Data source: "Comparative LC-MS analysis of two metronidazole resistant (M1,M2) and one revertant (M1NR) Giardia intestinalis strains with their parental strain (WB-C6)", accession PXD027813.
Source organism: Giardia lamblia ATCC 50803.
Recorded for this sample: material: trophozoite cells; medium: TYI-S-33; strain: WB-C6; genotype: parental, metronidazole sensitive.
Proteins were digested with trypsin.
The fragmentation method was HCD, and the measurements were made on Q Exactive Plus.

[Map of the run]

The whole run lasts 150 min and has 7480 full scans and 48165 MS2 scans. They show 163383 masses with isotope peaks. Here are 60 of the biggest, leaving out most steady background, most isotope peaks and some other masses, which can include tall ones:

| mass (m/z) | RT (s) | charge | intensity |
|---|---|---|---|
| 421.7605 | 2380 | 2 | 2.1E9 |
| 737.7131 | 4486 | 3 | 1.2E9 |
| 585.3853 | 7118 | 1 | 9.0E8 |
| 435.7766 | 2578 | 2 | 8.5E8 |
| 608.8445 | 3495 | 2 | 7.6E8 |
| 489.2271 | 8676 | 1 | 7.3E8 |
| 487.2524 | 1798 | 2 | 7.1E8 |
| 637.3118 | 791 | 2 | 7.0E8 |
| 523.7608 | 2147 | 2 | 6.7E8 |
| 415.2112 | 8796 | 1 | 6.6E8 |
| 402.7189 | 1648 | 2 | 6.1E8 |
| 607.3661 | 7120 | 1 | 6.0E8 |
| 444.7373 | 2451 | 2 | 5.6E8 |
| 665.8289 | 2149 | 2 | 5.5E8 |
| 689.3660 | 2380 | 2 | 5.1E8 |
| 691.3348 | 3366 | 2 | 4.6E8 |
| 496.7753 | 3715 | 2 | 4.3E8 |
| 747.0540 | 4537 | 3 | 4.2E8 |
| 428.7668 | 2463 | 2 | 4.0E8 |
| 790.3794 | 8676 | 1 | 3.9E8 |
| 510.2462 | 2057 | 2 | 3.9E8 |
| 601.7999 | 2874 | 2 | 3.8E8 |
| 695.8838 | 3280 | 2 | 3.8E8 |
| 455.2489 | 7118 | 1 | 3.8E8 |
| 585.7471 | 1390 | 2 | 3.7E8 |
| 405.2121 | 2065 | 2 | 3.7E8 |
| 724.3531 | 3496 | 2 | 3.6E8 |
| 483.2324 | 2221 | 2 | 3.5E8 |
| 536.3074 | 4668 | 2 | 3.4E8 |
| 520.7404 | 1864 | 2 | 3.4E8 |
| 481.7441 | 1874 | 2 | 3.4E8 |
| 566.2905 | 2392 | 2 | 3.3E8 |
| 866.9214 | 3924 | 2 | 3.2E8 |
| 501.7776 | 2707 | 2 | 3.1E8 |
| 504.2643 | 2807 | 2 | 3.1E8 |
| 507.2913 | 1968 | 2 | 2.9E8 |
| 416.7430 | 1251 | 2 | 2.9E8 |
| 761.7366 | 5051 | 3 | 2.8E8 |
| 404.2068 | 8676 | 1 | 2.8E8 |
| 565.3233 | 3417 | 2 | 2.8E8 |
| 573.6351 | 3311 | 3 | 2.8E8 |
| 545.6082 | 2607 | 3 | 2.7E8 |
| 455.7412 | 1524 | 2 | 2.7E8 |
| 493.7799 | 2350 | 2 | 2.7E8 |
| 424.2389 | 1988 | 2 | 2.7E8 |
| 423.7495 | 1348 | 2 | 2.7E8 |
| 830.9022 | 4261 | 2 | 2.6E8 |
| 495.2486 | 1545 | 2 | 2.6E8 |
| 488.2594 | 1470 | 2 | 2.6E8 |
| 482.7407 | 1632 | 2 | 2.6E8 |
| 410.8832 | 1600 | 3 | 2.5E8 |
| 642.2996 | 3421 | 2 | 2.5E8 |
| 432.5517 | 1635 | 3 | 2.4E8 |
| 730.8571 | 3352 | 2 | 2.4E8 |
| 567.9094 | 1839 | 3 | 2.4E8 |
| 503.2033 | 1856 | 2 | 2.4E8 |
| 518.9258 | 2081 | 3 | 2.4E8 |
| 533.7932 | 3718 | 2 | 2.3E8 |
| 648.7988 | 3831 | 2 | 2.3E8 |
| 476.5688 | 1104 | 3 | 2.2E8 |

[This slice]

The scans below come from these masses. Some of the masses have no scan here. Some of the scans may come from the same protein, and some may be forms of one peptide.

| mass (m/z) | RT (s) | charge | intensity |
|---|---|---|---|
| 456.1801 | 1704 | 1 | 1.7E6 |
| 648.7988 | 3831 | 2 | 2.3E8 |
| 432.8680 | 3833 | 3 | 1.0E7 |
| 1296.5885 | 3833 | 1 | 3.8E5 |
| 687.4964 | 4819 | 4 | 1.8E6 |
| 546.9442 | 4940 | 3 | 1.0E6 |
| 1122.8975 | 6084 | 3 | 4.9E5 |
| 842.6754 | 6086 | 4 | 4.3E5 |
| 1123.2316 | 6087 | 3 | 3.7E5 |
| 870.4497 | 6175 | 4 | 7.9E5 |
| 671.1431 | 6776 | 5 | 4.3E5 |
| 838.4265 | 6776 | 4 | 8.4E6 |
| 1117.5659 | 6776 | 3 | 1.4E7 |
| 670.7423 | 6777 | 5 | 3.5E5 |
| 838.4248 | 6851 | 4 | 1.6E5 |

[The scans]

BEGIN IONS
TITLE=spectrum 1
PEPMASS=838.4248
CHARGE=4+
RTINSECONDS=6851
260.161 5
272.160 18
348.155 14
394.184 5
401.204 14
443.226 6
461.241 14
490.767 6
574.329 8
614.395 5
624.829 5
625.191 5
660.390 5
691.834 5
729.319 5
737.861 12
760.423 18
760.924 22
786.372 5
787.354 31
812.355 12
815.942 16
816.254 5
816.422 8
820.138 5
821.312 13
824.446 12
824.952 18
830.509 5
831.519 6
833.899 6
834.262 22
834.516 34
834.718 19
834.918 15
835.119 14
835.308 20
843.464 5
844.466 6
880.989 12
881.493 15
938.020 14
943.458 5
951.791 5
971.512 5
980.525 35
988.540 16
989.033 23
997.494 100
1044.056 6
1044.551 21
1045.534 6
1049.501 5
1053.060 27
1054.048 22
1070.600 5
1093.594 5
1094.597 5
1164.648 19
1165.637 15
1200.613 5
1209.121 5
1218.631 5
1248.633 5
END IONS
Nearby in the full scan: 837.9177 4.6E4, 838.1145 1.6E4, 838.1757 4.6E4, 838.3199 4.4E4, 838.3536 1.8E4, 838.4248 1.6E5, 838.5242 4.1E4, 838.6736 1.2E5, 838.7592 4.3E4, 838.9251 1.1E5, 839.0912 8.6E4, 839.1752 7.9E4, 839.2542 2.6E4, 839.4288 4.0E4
What it could be:
* SLAEMGDTLDNVETNLQNQIAIHNDAIAALR: possible, 60%
* SLAEMGDTLNNVETNLQNQIAIHNDAIAALR via the M+1 peak: unlikely, 10%
* SLAEMGDTLNNVETNLQNQIAIHNDALAALR via the M+1 peak: unlikely, 10%
From: Giardin subunit beta (P15518) (or a close relative), if the peptide is right
Peaks accounted for, assuming the first: y6+ (614.395), y8+ (843.464), y9+ (980.525), y9++ (490.767), y10+ (1093.594), y11+ (1164.648), y14++ (760.423), y15++ (824.446), y16++ (880.989), y17++ (938.020), y18++ (988.540), y19++ (1053.060), b3+ (272.160), b4+ (401.204), y15-NH3++ (815.942), y19-H2O++ (1044.056), y19-NH3++ (1044.551), y14++ isotope (760.924), y15++ isotope (824.952), y16++ isotope (881.493), y18++ isotope (989.033), y10+ isotope (1094.597)

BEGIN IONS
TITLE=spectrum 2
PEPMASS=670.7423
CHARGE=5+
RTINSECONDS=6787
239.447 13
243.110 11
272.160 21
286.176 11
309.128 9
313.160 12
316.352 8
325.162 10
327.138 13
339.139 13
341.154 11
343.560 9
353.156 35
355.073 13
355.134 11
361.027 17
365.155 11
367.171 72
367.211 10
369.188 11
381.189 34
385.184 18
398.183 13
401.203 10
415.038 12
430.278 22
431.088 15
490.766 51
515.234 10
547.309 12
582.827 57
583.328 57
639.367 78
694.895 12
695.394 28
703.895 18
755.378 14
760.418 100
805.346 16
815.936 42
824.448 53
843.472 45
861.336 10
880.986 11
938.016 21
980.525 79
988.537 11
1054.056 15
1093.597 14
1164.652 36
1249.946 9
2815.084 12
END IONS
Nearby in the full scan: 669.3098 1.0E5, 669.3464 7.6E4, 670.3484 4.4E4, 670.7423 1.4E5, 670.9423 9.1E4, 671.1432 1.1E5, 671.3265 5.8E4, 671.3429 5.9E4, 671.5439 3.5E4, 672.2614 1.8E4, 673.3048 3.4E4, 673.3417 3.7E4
What it could be:
* SLAEMGDTLNNVETNLQNQIAIHNDAIAALR: possible, 45%
* SLAEMGDTLNNVETNLQNQIAIHNDALAALR: possible, 45%
From: Giardin subunit beta (P15518)
Peaks accounted for, assuming the first: y4+ (430.278), y8+ (843.472), y9+ (980.525), y9++ (490.766), y10+ (1093.597), y10++ (547.309), y11+ (1164.652), y11++ (582.827), y12++ (639.367), y14++ (760.418), y15++ (824.448), y16++ (880.986), y17++ (938.016), y18++ (988.537), b3+ (272.160), b4+ (401.203), b8+ (805.346), y13-NH3++ (694.895), y15-NH3++ (815.936), internal QN (243.110), y11++ isotope (583.328)

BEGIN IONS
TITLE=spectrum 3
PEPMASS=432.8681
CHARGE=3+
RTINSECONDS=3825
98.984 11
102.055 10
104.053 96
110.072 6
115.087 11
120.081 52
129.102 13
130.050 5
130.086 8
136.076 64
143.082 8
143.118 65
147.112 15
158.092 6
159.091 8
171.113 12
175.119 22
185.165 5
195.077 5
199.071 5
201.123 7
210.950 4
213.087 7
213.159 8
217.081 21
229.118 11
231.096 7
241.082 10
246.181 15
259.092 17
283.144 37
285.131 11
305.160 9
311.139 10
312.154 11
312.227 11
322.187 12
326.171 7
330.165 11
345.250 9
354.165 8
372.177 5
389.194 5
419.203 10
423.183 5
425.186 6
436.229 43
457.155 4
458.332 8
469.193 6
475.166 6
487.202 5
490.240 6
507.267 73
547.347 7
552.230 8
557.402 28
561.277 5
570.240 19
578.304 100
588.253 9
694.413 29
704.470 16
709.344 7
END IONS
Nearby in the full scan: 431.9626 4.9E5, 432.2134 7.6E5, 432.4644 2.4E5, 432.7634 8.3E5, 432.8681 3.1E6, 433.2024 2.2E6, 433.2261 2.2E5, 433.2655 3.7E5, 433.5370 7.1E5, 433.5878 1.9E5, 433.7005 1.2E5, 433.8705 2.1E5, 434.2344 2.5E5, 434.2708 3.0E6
What it could be:
* EEIDTMAANFR: confident, 99%
From: Giardin subunit beta (P15518)
Peaks accounted for: y1+ (175.119), y2+ (322.187), y3+ (436.229), y4+ (507.267), y5+ (578.304), y6+ (709.344), b2+ (259.092), b3+ (372.177), b4+ (487.202), b5+ (588.253), y1-NH3+ (158.092), y2-NH3+ (305.160), y3-NH3+ (419.203), y4-NH3+ (490.240), y5-NH3+ (561.277), b2-H2O+ (241.082), b3-H2O+ (354.165), b4-H2O+ (469.193), b5-H2O+ (570.240), a1+ (102.055), a2+ (231.096), internal AA-CO (115.087), internal AA (143.082), internal DT-H2O (199.071), internal ID-CO (201.123), internal DT (217.081), internal ID (229.118), internal IDT-H2O (312.154), internal IDT (330.165), immonium M (104.053), immonium F (120.081)

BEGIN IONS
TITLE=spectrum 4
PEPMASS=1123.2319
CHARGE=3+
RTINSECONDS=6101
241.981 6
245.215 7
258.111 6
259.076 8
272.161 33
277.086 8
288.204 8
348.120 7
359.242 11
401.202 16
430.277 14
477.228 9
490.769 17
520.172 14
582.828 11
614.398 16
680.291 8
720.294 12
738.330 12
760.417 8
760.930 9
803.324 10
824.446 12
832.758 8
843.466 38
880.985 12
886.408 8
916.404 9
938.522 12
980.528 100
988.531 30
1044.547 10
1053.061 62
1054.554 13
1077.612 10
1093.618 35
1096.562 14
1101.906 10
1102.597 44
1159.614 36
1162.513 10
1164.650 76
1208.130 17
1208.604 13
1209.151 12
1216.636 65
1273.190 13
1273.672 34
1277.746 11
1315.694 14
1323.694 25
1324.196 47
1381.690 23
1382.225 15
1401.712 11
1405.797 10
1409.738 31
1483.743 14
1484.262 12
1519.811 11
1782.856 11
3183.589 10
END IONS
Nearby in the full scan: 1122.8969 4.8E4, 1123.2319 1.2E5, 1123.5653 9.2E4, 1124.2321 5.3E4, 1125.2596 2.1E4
What it could be:
* SLAEM(ox)GDTLNNVETNLQNQIAIHNDAIAALR via the M+2 peak: possible, 50%
* SLAEM(ox)GDTLNNVETNLQNQIAIHNDALAALR via the M+2 peak: possible, 50%
From: Giardin subunit beta (P15518)
Peaks accounted for, assuming the first: y2+ (288.204), y3+ (359.242), y4+ (430.277), y6+ (614.398), y8+ (843.466), y9+ (980.528), y9++ (490.769), y10+ (1093.618), y11+ (1164.650), y11++ (582.828), y12+ (1277.746), y13+ (1405.797), y14+ (1519.811), y14++ (760.417), y15++ (824.446), y16++ (880.985), y18++ (988.531), y19++ (1053.061), y20++ (1102.597), y21++ (1159.614), y22++ (1216.636), y23++ (1273.190), y24++ (1323.694), y26++ (1409.738), b3+ (272.161), b4+ (401.202), b7+ (720.294), b11+ (1162.513), y19-NH3++ (1044.547), y22-NH3++ (1208.130), b8-H2O+ (803.324), b9-H2O+ (916.404), b17-CH4SO+ (1782.856), internal EM(ox)-H2O (259.076), internal EM(ox) (277.086), y24++ isotope (1324.196)

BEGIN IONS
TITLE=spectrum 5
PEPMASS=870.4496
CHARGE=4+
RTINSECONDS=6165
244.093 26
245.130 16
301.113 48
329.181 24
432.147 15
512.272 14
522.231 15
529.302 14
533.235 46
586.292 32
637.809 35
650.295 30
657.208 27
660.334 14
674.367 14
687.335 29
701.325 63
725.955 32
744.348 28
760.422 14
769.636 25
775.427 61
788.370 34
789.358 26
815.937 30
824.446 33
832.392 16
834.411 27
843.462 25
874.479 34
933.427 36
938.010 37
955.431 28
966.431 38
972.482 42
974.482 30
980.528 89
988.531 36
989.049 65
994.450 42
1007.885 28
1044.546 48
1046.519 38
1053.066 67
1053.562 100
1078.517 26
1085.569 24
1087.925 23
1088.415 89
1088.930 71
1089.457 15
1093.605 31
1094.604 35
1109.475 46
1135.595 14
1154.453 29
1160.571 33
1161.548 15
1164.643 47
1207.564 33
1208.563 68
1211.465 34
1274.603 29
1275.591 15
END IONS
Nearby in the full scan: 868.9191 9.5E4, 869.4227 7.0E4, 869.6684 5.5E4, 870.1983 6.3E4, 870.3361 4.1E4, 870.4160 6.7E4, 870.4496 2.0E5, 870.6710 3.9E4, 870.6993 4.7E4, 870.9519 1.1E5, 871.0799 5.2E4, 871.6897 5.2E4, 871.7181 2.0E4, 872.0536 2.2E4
What it could be:
* KSLAEMGDTLNNVETNLQNQIAIHNDAIAALR via the M+1 peak: possible, 50%
* KSLAEMGDTLNNVETNLQNQIAIHNDALAALR via the M+1 peak: possible, 50%
From: Giardin subunit beta (P15518)
Peaks accounted for, assuming the first: y8+ (843.462), y9+ (980.528), y10+ (1093.605), y11+ (1164.643), y14++ (760.422), y15++ (824.446), y17++ (938.010), y18++ (988.531), y19++ (1053.066), b5+ (529.302), b6+ (660.334), b8+ (832.392), b9+ (933.427), b10+ (1046.519), b11+ (1160.571), b12+ (1274.603), b12++ (637.809), b13++ (687.335), y15-NH3++ (815.937), y19-NH3++ (1044.546), b5-NH3+ (512.272), internal NDA (301.113), internal TLN (329.181), y19++ isotope (1053.562), y10+ isotope (1094.604)

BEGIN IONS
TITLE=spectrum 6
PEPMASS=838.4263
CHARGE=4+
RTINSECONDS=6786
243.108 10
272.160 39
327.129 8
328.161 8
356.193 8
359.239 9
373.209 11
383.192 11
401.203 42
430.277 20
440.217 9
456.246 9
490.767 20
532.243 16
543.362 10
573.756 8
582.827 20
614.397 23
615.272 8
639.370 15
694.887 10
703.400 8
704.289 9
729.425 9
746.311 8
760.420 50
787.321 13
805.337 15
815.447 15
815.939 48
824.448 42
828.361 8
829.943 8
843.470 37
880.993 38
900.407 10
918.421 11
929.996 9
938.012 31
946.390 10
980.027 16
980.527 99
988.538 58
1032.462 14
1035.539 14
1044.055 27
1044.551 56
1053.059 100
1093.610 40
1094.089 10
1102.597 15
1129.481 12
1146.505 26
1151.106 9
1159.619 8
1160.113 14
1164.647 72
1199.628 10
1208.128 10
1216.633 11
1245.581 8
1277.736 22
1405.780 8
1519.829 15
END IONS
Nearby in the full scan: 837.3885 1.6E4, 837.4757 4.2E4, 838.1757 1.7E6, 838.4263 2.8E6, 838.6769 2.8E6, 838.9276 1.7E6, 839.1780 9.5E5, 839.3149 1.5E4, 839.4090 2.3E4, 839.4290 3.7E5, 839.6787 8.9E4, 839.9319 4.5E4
What it could be:
* SLAEMGDTLNNVETNLQNQIAIHNDAIAALR via the M+1 peak: probable, 90%
From: Giardin subunit beta (P15518)
Peaks accounted for: y3+ (359.239), y4+ (430.277), y5+ (543.362), y6+ (614.397), y7+ (729.425), y8+ (843.470), y9+ (980.527), y9++ (490.767), y10+ (1093.610), y11+ (1164.647), y11++ (582.827), y12+ (1277.736), y12++ (639.370), y13+ (1405.780), y13++ (703.400), y14+ (1519.829), y14++ (760.420), y15++ (824.448), y16++ (880.993), y17++ (938.012), y18++ (988.538), y19++ (1053.059), y20++ (1102.597), y21++ (1159.619), y22++ (1216.633), b3+ (272.160), b4+ (401.203), b5+ (532.243), b7+ (704.289), b8+ (805.337), b9+ (918.421), b10+ (1032.462), b11+ (1146.505), b12+ (1245.581), y13-NH3++ (694.887), y15-H2O++ (815.447), y15-NH3++ (815.939), y18-NH3++ (980.027), y19-H2O++ (1044.055), y19-NH3++ (1044.551), y21-NH3++ (1151.106), y22-NH3++ (1208.128), b4-H2O+ (383.192), b8-H2O+ (787.321), b9-H2O+ (900.407), b11-NH3+ (1129.481), a4+ (373.209), internal QN (243.108), internal NNV (328.161), internal NLQ (356.193), y21++ isotope (1160.113)

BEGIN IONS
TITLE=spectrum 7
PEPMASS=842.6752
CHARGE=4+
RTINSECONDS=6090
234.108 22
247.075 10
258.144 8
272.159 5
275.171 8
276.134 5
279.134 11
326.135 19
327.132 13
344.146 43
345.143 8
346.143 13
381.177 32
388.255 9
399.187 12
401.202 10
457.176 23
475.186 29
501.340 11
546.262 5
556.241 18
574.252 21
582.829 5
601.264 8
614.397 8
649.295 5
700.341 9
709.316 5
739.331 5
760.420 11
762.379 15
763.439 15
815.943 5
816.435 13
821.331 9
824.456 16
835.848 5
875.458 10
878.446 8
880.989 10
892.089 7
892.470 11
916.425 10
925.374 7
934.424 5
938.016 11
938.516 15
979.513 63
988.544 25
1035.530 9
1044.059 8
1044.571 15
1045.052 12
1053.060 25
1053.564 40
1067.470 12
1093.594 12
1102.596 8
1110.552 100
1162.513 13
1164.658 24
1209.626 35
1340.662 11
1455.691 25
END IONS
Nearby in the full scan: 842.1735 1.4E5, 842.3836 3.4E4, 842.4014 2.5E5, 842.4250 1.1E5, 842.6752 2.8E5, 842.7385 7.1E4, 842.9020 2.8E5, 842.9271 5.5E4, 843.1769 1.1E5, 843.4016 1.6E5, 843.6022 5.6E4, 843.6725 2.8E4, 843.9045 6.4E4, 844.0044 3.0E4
What it could be:
* SLAEM(ox)GDTLNNVETNLQNQIAIHNDAIAALR via the M+2 peak: possible, 45%
* SLAEM(ox)GDTLNNVETNLQNQIAIHNDALAALR via the M+2 peak: possible, 45%
From: Giardin subunit beta (P15518)
Peaks accounted for, assuming the first: y6+ (614.397), y10+ (1093.594), y11+ (1164.658), y11++ (582.829), y14++ (760.420), y15++ (824.456), y16++ (880.989), y17++ (938.016), y18++ (988.544), y19++ (1053.060), y20++ (1102.596), b3+ (272.159), b4+ (401.202), b8+ (821.331), b9+ (934.424), b11+ (1162.513), y15-NH3++ (815.943), y18-H2O++ (979.513), y19-H2O++ (1044.059), b9-H2O+ (916.425), internal ETN-H2O (327.132), internal ETN (345.143), y17++ isotope (938.516), y19++ isotope (1053.564)

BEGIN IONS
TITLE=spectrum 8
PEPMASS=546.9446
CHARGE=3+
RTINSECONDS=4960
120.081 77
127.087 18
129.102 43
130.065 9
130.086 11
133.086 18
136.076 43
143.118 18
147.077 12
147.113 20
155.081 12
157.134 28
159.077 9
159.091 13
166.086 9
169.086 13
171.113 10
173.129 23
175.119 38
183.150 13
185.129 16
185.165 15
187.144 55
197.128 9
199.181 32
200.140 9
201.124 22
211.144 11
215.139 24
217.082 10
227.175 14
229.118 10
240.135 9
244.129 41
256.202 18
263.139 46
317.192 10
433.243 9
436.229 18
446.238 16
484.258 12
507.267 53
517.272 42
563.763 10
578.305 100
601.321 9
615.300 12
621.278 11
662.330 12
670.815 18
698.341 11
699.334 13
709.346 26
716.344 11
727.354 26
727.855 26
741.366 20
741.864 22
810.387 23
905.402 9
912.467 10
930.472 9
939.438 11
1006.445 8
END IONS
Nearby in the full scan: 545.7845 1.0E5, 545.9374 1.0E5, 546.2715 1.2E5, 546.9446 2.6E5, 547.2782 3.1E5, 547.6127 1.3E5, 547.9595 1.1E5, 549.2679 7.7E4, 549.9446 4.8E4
Compared with scan 3, this peptide measures about 342.23 Da heavier. Shared peaks include scan 3's y1+, y3+, y4+, y5+ and y6+. Moved by the same mass: that scan's b2+ to 601.321 (b5+ here), b5+ to 930.472 (b8+ here).
What it could be:
* TIKEEIDTMAANFR: confident, 98%
From: Giardin subunit beta (P15518)
Peaks accounted for: y1+ (175.119), y3+ (436.229), y4+ (507.267), y5+ (578.305), y6+ (709.346), y7+ (810.387), b2+ (215.139), b5+ (601.321), b8+ (930.472), b2-H2O+ (197.128), b8-H2O+ (912.467), a2+ (187.144), immonium F (120.081)

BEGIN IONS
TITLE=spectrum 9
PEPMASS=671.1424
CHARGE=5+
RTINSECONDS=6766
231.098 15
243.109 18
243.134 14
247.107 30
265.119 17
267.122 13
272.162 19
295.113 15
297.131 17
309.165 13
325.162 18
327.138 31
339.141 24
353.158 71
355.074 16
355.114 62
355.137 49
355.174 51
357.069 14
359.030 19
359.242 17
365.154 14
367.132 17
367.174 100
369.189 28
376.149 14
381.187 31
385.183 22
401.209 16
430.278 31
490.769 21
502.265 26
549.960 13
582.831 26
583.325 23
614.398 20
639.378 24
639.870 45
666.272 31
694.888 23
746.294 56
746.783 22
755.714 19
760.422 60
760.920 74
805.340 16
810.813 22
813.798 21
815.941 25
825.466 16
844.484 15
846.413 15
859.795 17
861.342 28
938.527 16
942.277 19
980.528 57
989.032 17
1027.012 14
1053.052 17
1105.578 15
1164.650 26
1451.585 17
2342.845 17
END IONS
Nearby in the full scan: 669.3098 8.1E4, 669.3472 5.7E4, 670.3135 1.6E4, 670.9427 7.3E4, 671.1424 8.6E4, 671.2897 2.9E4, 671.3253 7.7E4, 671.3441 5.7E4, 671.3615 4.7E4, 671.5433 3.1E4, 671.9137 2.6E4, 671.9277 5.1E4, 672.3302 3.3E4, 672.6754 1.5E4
What it could be:
* SLAEMGDTLNNVETNLQNQIAIHNDAIAALR via the M+2 peak: possible, 40%
* SLAEMGDTLNNVETNLQNQIAIHNDALAALR via the M+2 peak: possible, 40%
From: Giardin subunit beta (P15518)
Peaks accounted for, assuming the first: y3+ (359.242), y4+ (430.278), y6+ (614.398), y9+ (980.528), y9++ (490.769), y11+ (1164.650), y11++ (582.831), y12++ (639.378), y14++ (760.422), y15+++ (549.960), y19++ (1053.052), b3+ (272.162), b4+ (401.209), b8+ (805.340), y8-H2O+ (825.466), y13-NH3++ (694.888), y15-NH3++ (815.941), y14++ isotope (760.920)

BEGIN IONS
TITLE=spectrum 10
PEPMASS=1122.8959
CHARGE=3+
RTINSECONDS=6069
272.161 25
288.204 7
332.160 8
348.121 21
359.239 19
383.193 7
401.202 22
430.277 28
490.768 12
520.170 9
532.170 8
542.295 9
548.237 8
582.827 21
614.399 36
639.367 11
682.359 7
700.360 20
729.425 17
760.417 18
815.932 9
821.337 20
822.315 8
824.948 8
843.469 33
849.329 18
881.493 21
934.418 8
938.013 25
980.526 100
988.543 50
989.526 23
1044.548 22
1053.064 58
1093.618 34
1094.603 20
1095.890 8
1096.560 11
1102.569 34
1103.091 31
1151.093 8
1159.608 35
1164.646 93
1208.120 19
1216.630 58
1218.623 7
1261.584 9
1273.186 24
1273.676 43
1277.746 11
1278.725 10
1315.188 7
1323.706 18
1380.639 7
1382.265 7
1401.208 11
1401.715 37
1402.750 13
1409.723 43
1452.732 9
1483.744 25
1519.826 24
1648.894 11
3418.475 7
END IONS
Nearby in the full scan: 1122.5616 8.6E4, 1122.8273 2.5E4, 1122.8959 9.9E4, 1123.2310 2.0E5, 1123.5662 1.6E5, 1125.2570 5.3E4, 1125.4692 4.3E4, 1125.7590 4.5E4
What it could be:
* SLAEM(ox)GDTLNNVETNLQNQIAIHNDAIAALR via the M+1 peak: probable, 90%
From: Giardin subunit beta (P15518)
Peaks accounted for: y2+ (288.204), y3+ (359.239), y4+ (430.277), y6+ (614.399), y7+ (729.425), y8+ (843.469), y9+ (980.526), y9++ (490.768), y10+ (1093.618), y11+ (1164.646), y11++ (582.827), y12+ (1277.746), y12++ (639.367), y14+ (1519.826), y14++ (760.417), y17++ (938.013), y18++ (988.543), y19++ (1053.064), y21++ (1159.608), y22++ (1216.630), y23++ (1273.186), y24++ (1323.706), y26++ (1409.723), b3+ (272.161), b4+ (401.202), b5+ (548.237), b8+ (821.337), b9+ (934.418), b12+ (1261.584), y15-NH3++ (815.932), y19-NH3++ (1044.548), y21-NH3++ (1151.093), y22-NH3++ (1208.120), y24-NH3++ (1315.188), y26-NH3++ (1401.208), b4-H2O+ (383.193), internal AEM(ox) (348.121), y26-NH3++ isotope (1401.715)

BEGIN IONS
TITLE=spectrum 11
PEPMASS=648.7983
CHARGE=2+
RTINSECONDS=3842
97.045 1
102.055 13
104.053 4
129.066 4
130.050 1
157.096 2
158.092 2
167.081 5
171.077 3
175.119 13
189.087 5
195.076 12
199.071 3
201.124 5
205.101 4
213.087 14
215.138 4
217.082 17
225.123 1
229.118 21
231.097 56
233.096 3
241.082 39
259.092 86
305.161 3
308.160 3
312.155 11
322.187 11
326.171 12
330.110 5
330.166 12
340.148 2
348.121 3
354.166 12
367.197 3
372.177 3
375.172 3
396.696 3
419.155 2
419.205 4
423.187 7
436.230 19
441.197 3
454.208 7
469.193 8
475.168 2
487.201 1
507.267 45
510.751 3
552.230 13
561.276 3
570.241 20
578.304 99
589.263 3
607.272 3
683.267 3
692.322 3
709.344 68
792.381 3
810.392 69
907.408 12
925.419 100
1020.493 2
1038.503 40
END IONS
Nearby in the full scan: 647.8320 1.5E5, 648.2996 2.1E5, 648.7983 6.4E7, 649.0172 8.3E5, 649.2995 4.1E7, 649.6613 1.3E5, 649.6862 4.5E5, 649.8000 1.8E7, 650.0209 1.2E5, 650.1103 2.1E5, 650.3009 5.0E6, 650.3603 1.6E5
Same neutral mass as scan 3, in a different charge state and at about the same time. Recurring here: scan 3's b3+, b4+, y1+, y2+, y3+, y4+, y5+ and y6+.
What it could be:
* EEIDTMAANFR: confident, 99%
From: Giardin subunit beta (P15518)
Peaks accounted for: y1+ (175.119), y2+ (322.187), y3+ (436.230), y4+ (507.267), y5+ (578.304), y6+ (709.344), y7+ (810.392), y8+ (925.419), y9+ (1038.503), b2+ (259.092), b3+ (372.177), b4+ (487.201), y1-NH3+ (158.092), y2-NH3+ (305.161), y3-NH3+ (419.205), y5-NH3+ (561.276), y6-NH3+ (692.322), y7-H2O+ (792.381), y7-H2O++ (396.696), y8-H2O+ (907.408), y8-H2O++ (454.208), y9-H2O+ (1020.493), y9-H2O++ (510.751), b2-H2O+ (241.082), b3-H2O+ (354.166), b4-H2O+ (469.193), b5-H2O+ (570.241), a1+ (102.055), a2+ (231.097), internal DT-CO (189.087), internal DT-H2O (199.071), internal ID-CO (201.124), internal TM-CO (205.101), internal DT (217.082), internal ID (229.118), internal TM (233.096), internal IDT-H2O (312.155), internal DTM-H2O (330.110), internal IDT (330.166), internal DTM (348.121), internal TMAA (375.172), immonium M (104.053)

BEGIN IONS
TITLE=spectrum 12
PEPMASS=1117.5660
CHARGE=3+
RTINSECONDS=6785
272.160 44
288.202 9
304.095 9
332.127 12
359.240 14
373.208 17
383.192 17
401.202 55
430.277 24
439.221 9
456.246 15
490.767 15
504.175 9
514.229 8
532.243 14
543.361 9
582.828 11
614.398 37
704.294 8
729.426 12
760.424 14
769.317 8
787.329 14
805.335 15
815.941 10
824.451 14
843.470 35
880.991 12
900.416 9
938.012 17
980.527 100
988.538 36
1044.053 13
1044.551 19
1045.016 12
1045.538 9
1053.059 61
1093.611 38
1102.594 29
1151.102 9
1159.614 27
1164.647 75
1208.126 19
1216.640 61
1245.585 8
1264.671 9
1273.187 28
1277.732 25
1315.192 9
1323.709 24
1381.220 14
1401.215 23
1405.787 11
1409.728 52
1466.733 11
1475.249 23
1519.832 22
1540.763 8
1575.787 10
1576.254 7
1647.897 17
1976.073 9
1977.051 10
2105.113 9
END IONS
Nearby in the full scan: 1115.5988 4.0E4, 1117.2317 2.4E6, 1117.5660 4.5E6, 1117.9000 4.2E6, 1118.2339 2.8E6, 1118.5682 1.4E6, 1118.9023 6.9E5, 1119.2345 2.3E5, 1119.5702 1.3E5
What it could be:
* SLAEMGDTLNNVETNLQNQIAIHNDAIAALR via the M+1 peak: probable, 90%
From: Giardin subunit beta (P15518)
Peaks accounted for: y2+ (288.202), y3+ (359.240), y4+ (430.277), y5+ (543.361), y6+ (614.398), y7+ (729.426), y8+ (843.470), y9+ (980.527), y9++ (490.767), y10+ (1093.611), y11+ (1164.647), y11++ (582.828), y12+ (1277.732), y13+ (1405.787), y14+ (1519.832), y14++ (760.424), y15+ (1647.897), y15++ (824.451), y16++ (880.991), y17++ (938.012), y18+ (1976.073), y18++ (988.538), y19+ (2105.113), y19++ (1053.059), y20++ (1102.594), y21++ (1159.614), y22++ (1216.640), y23++ (1273.187), y24++ (1323.709), y25++ (1381.220), y26++ (1409.728), y27++ (1475.249), b3+ (272.160), b4+ (401.202), b5+ (532.243), b7+ (704.294), b8+ (805.335), b12+ (1245.585), y15-NH3++ (815.941), y19-H2O++ (1044.053), y19-NH3++ (1044.551), y21-NH3++ (1151.102), y22-NH3++ (1208.126), y23-NH3++ (1264.671), y24-NH3++ (1315.192), y26-NH3++ (1401.215), y27-NH3++ (1466.733), b4-H2O+ (383.192), b5-H2O+ (514.229), b8-H2O+ (787.329), b9-H2O+ (900.416), a4+ (373.208), internal MGD (304.095), internal AEM (332.127)

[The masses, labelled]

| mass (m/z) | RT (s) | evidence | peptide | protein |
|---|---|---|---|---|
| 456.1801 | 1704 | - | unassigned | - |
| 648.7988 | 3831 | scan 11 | EEIDTMAANFR | Giardin subunit beta (P15518) |
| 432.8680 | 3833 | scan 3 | EEIDTMAANFR | Giardin subunit beta (P15518) |
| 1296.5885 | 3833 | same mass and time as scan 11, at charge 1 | EEIDTMAANFR | Giardin subunit beta (P15518) |
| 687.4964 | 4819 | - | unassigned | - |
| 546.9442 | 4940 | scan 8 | TIKEEIDTMAANFR | Giardin subunit beta (P15518) |
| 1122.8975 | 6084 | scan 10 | SLAEM(ox)GDTLNNVETNLQNQIAIHNDAIAALR via the M+1 peak | Giardin subunit beta (P15518) |
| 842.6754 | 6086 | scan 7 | SLAEM(ox)GDTLNNVETNLQNQIAIHNDAIAALR via the M+2 peak (I or L uncertain) | Giardin subunit beta (P15518) |
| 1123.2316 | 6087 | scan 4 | SLAEM(ox)GDTLNNVETNLQNQIAIHNDAIAALR via the M+2 peak (I or L uncertain) | Giardin subunit beta (P15518) |
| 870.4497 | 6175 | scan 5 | KSLAEMGDTLNNVETNLQNQIAIHNDAIAALR via the M+1 peak (I or L uncertain) | Giardin subunit beta (P15518) |
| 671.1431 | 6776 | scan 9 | SLAEMGDTLNNVETNLQNQIAIHNDAIAALR via the M+2 peak (I or L uncertain) | Giardin subunit beta (P15518) |
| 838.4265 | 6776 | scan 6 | SLAEMGDTLNNVETNLQNQIAIHNDAIAALR via the M+1 peak | Giardin subunit beta (P15518) |
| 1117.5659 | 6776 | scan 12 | SLAEMGDTLNNVETNLQNQIAIHNDAIAALR via the M+1 peak | Giardin subunit beta (P15518) |
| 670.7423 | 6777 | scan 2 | SLAEMGDTLNNVETNLQNQIAIHNDAIAALR (I or L uncertain) | Giardin subunit beta (P15518) |
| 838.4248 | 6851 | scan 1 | SLAEMGDTLDNVETNLQNQIAIHNDAIAALR (uncertain) | Giardin subunit beta (P15518) (or a close relative), if the peptide is right |

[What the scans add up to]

- Scans 2, 3, 4, 5, 6, 7, 8, 9, 10, 11 and 12: 4 peptides of Giardin subunit beta (P15518). These scans cover residues 102-147 of its 273 residues. Scan 1 may belong here too.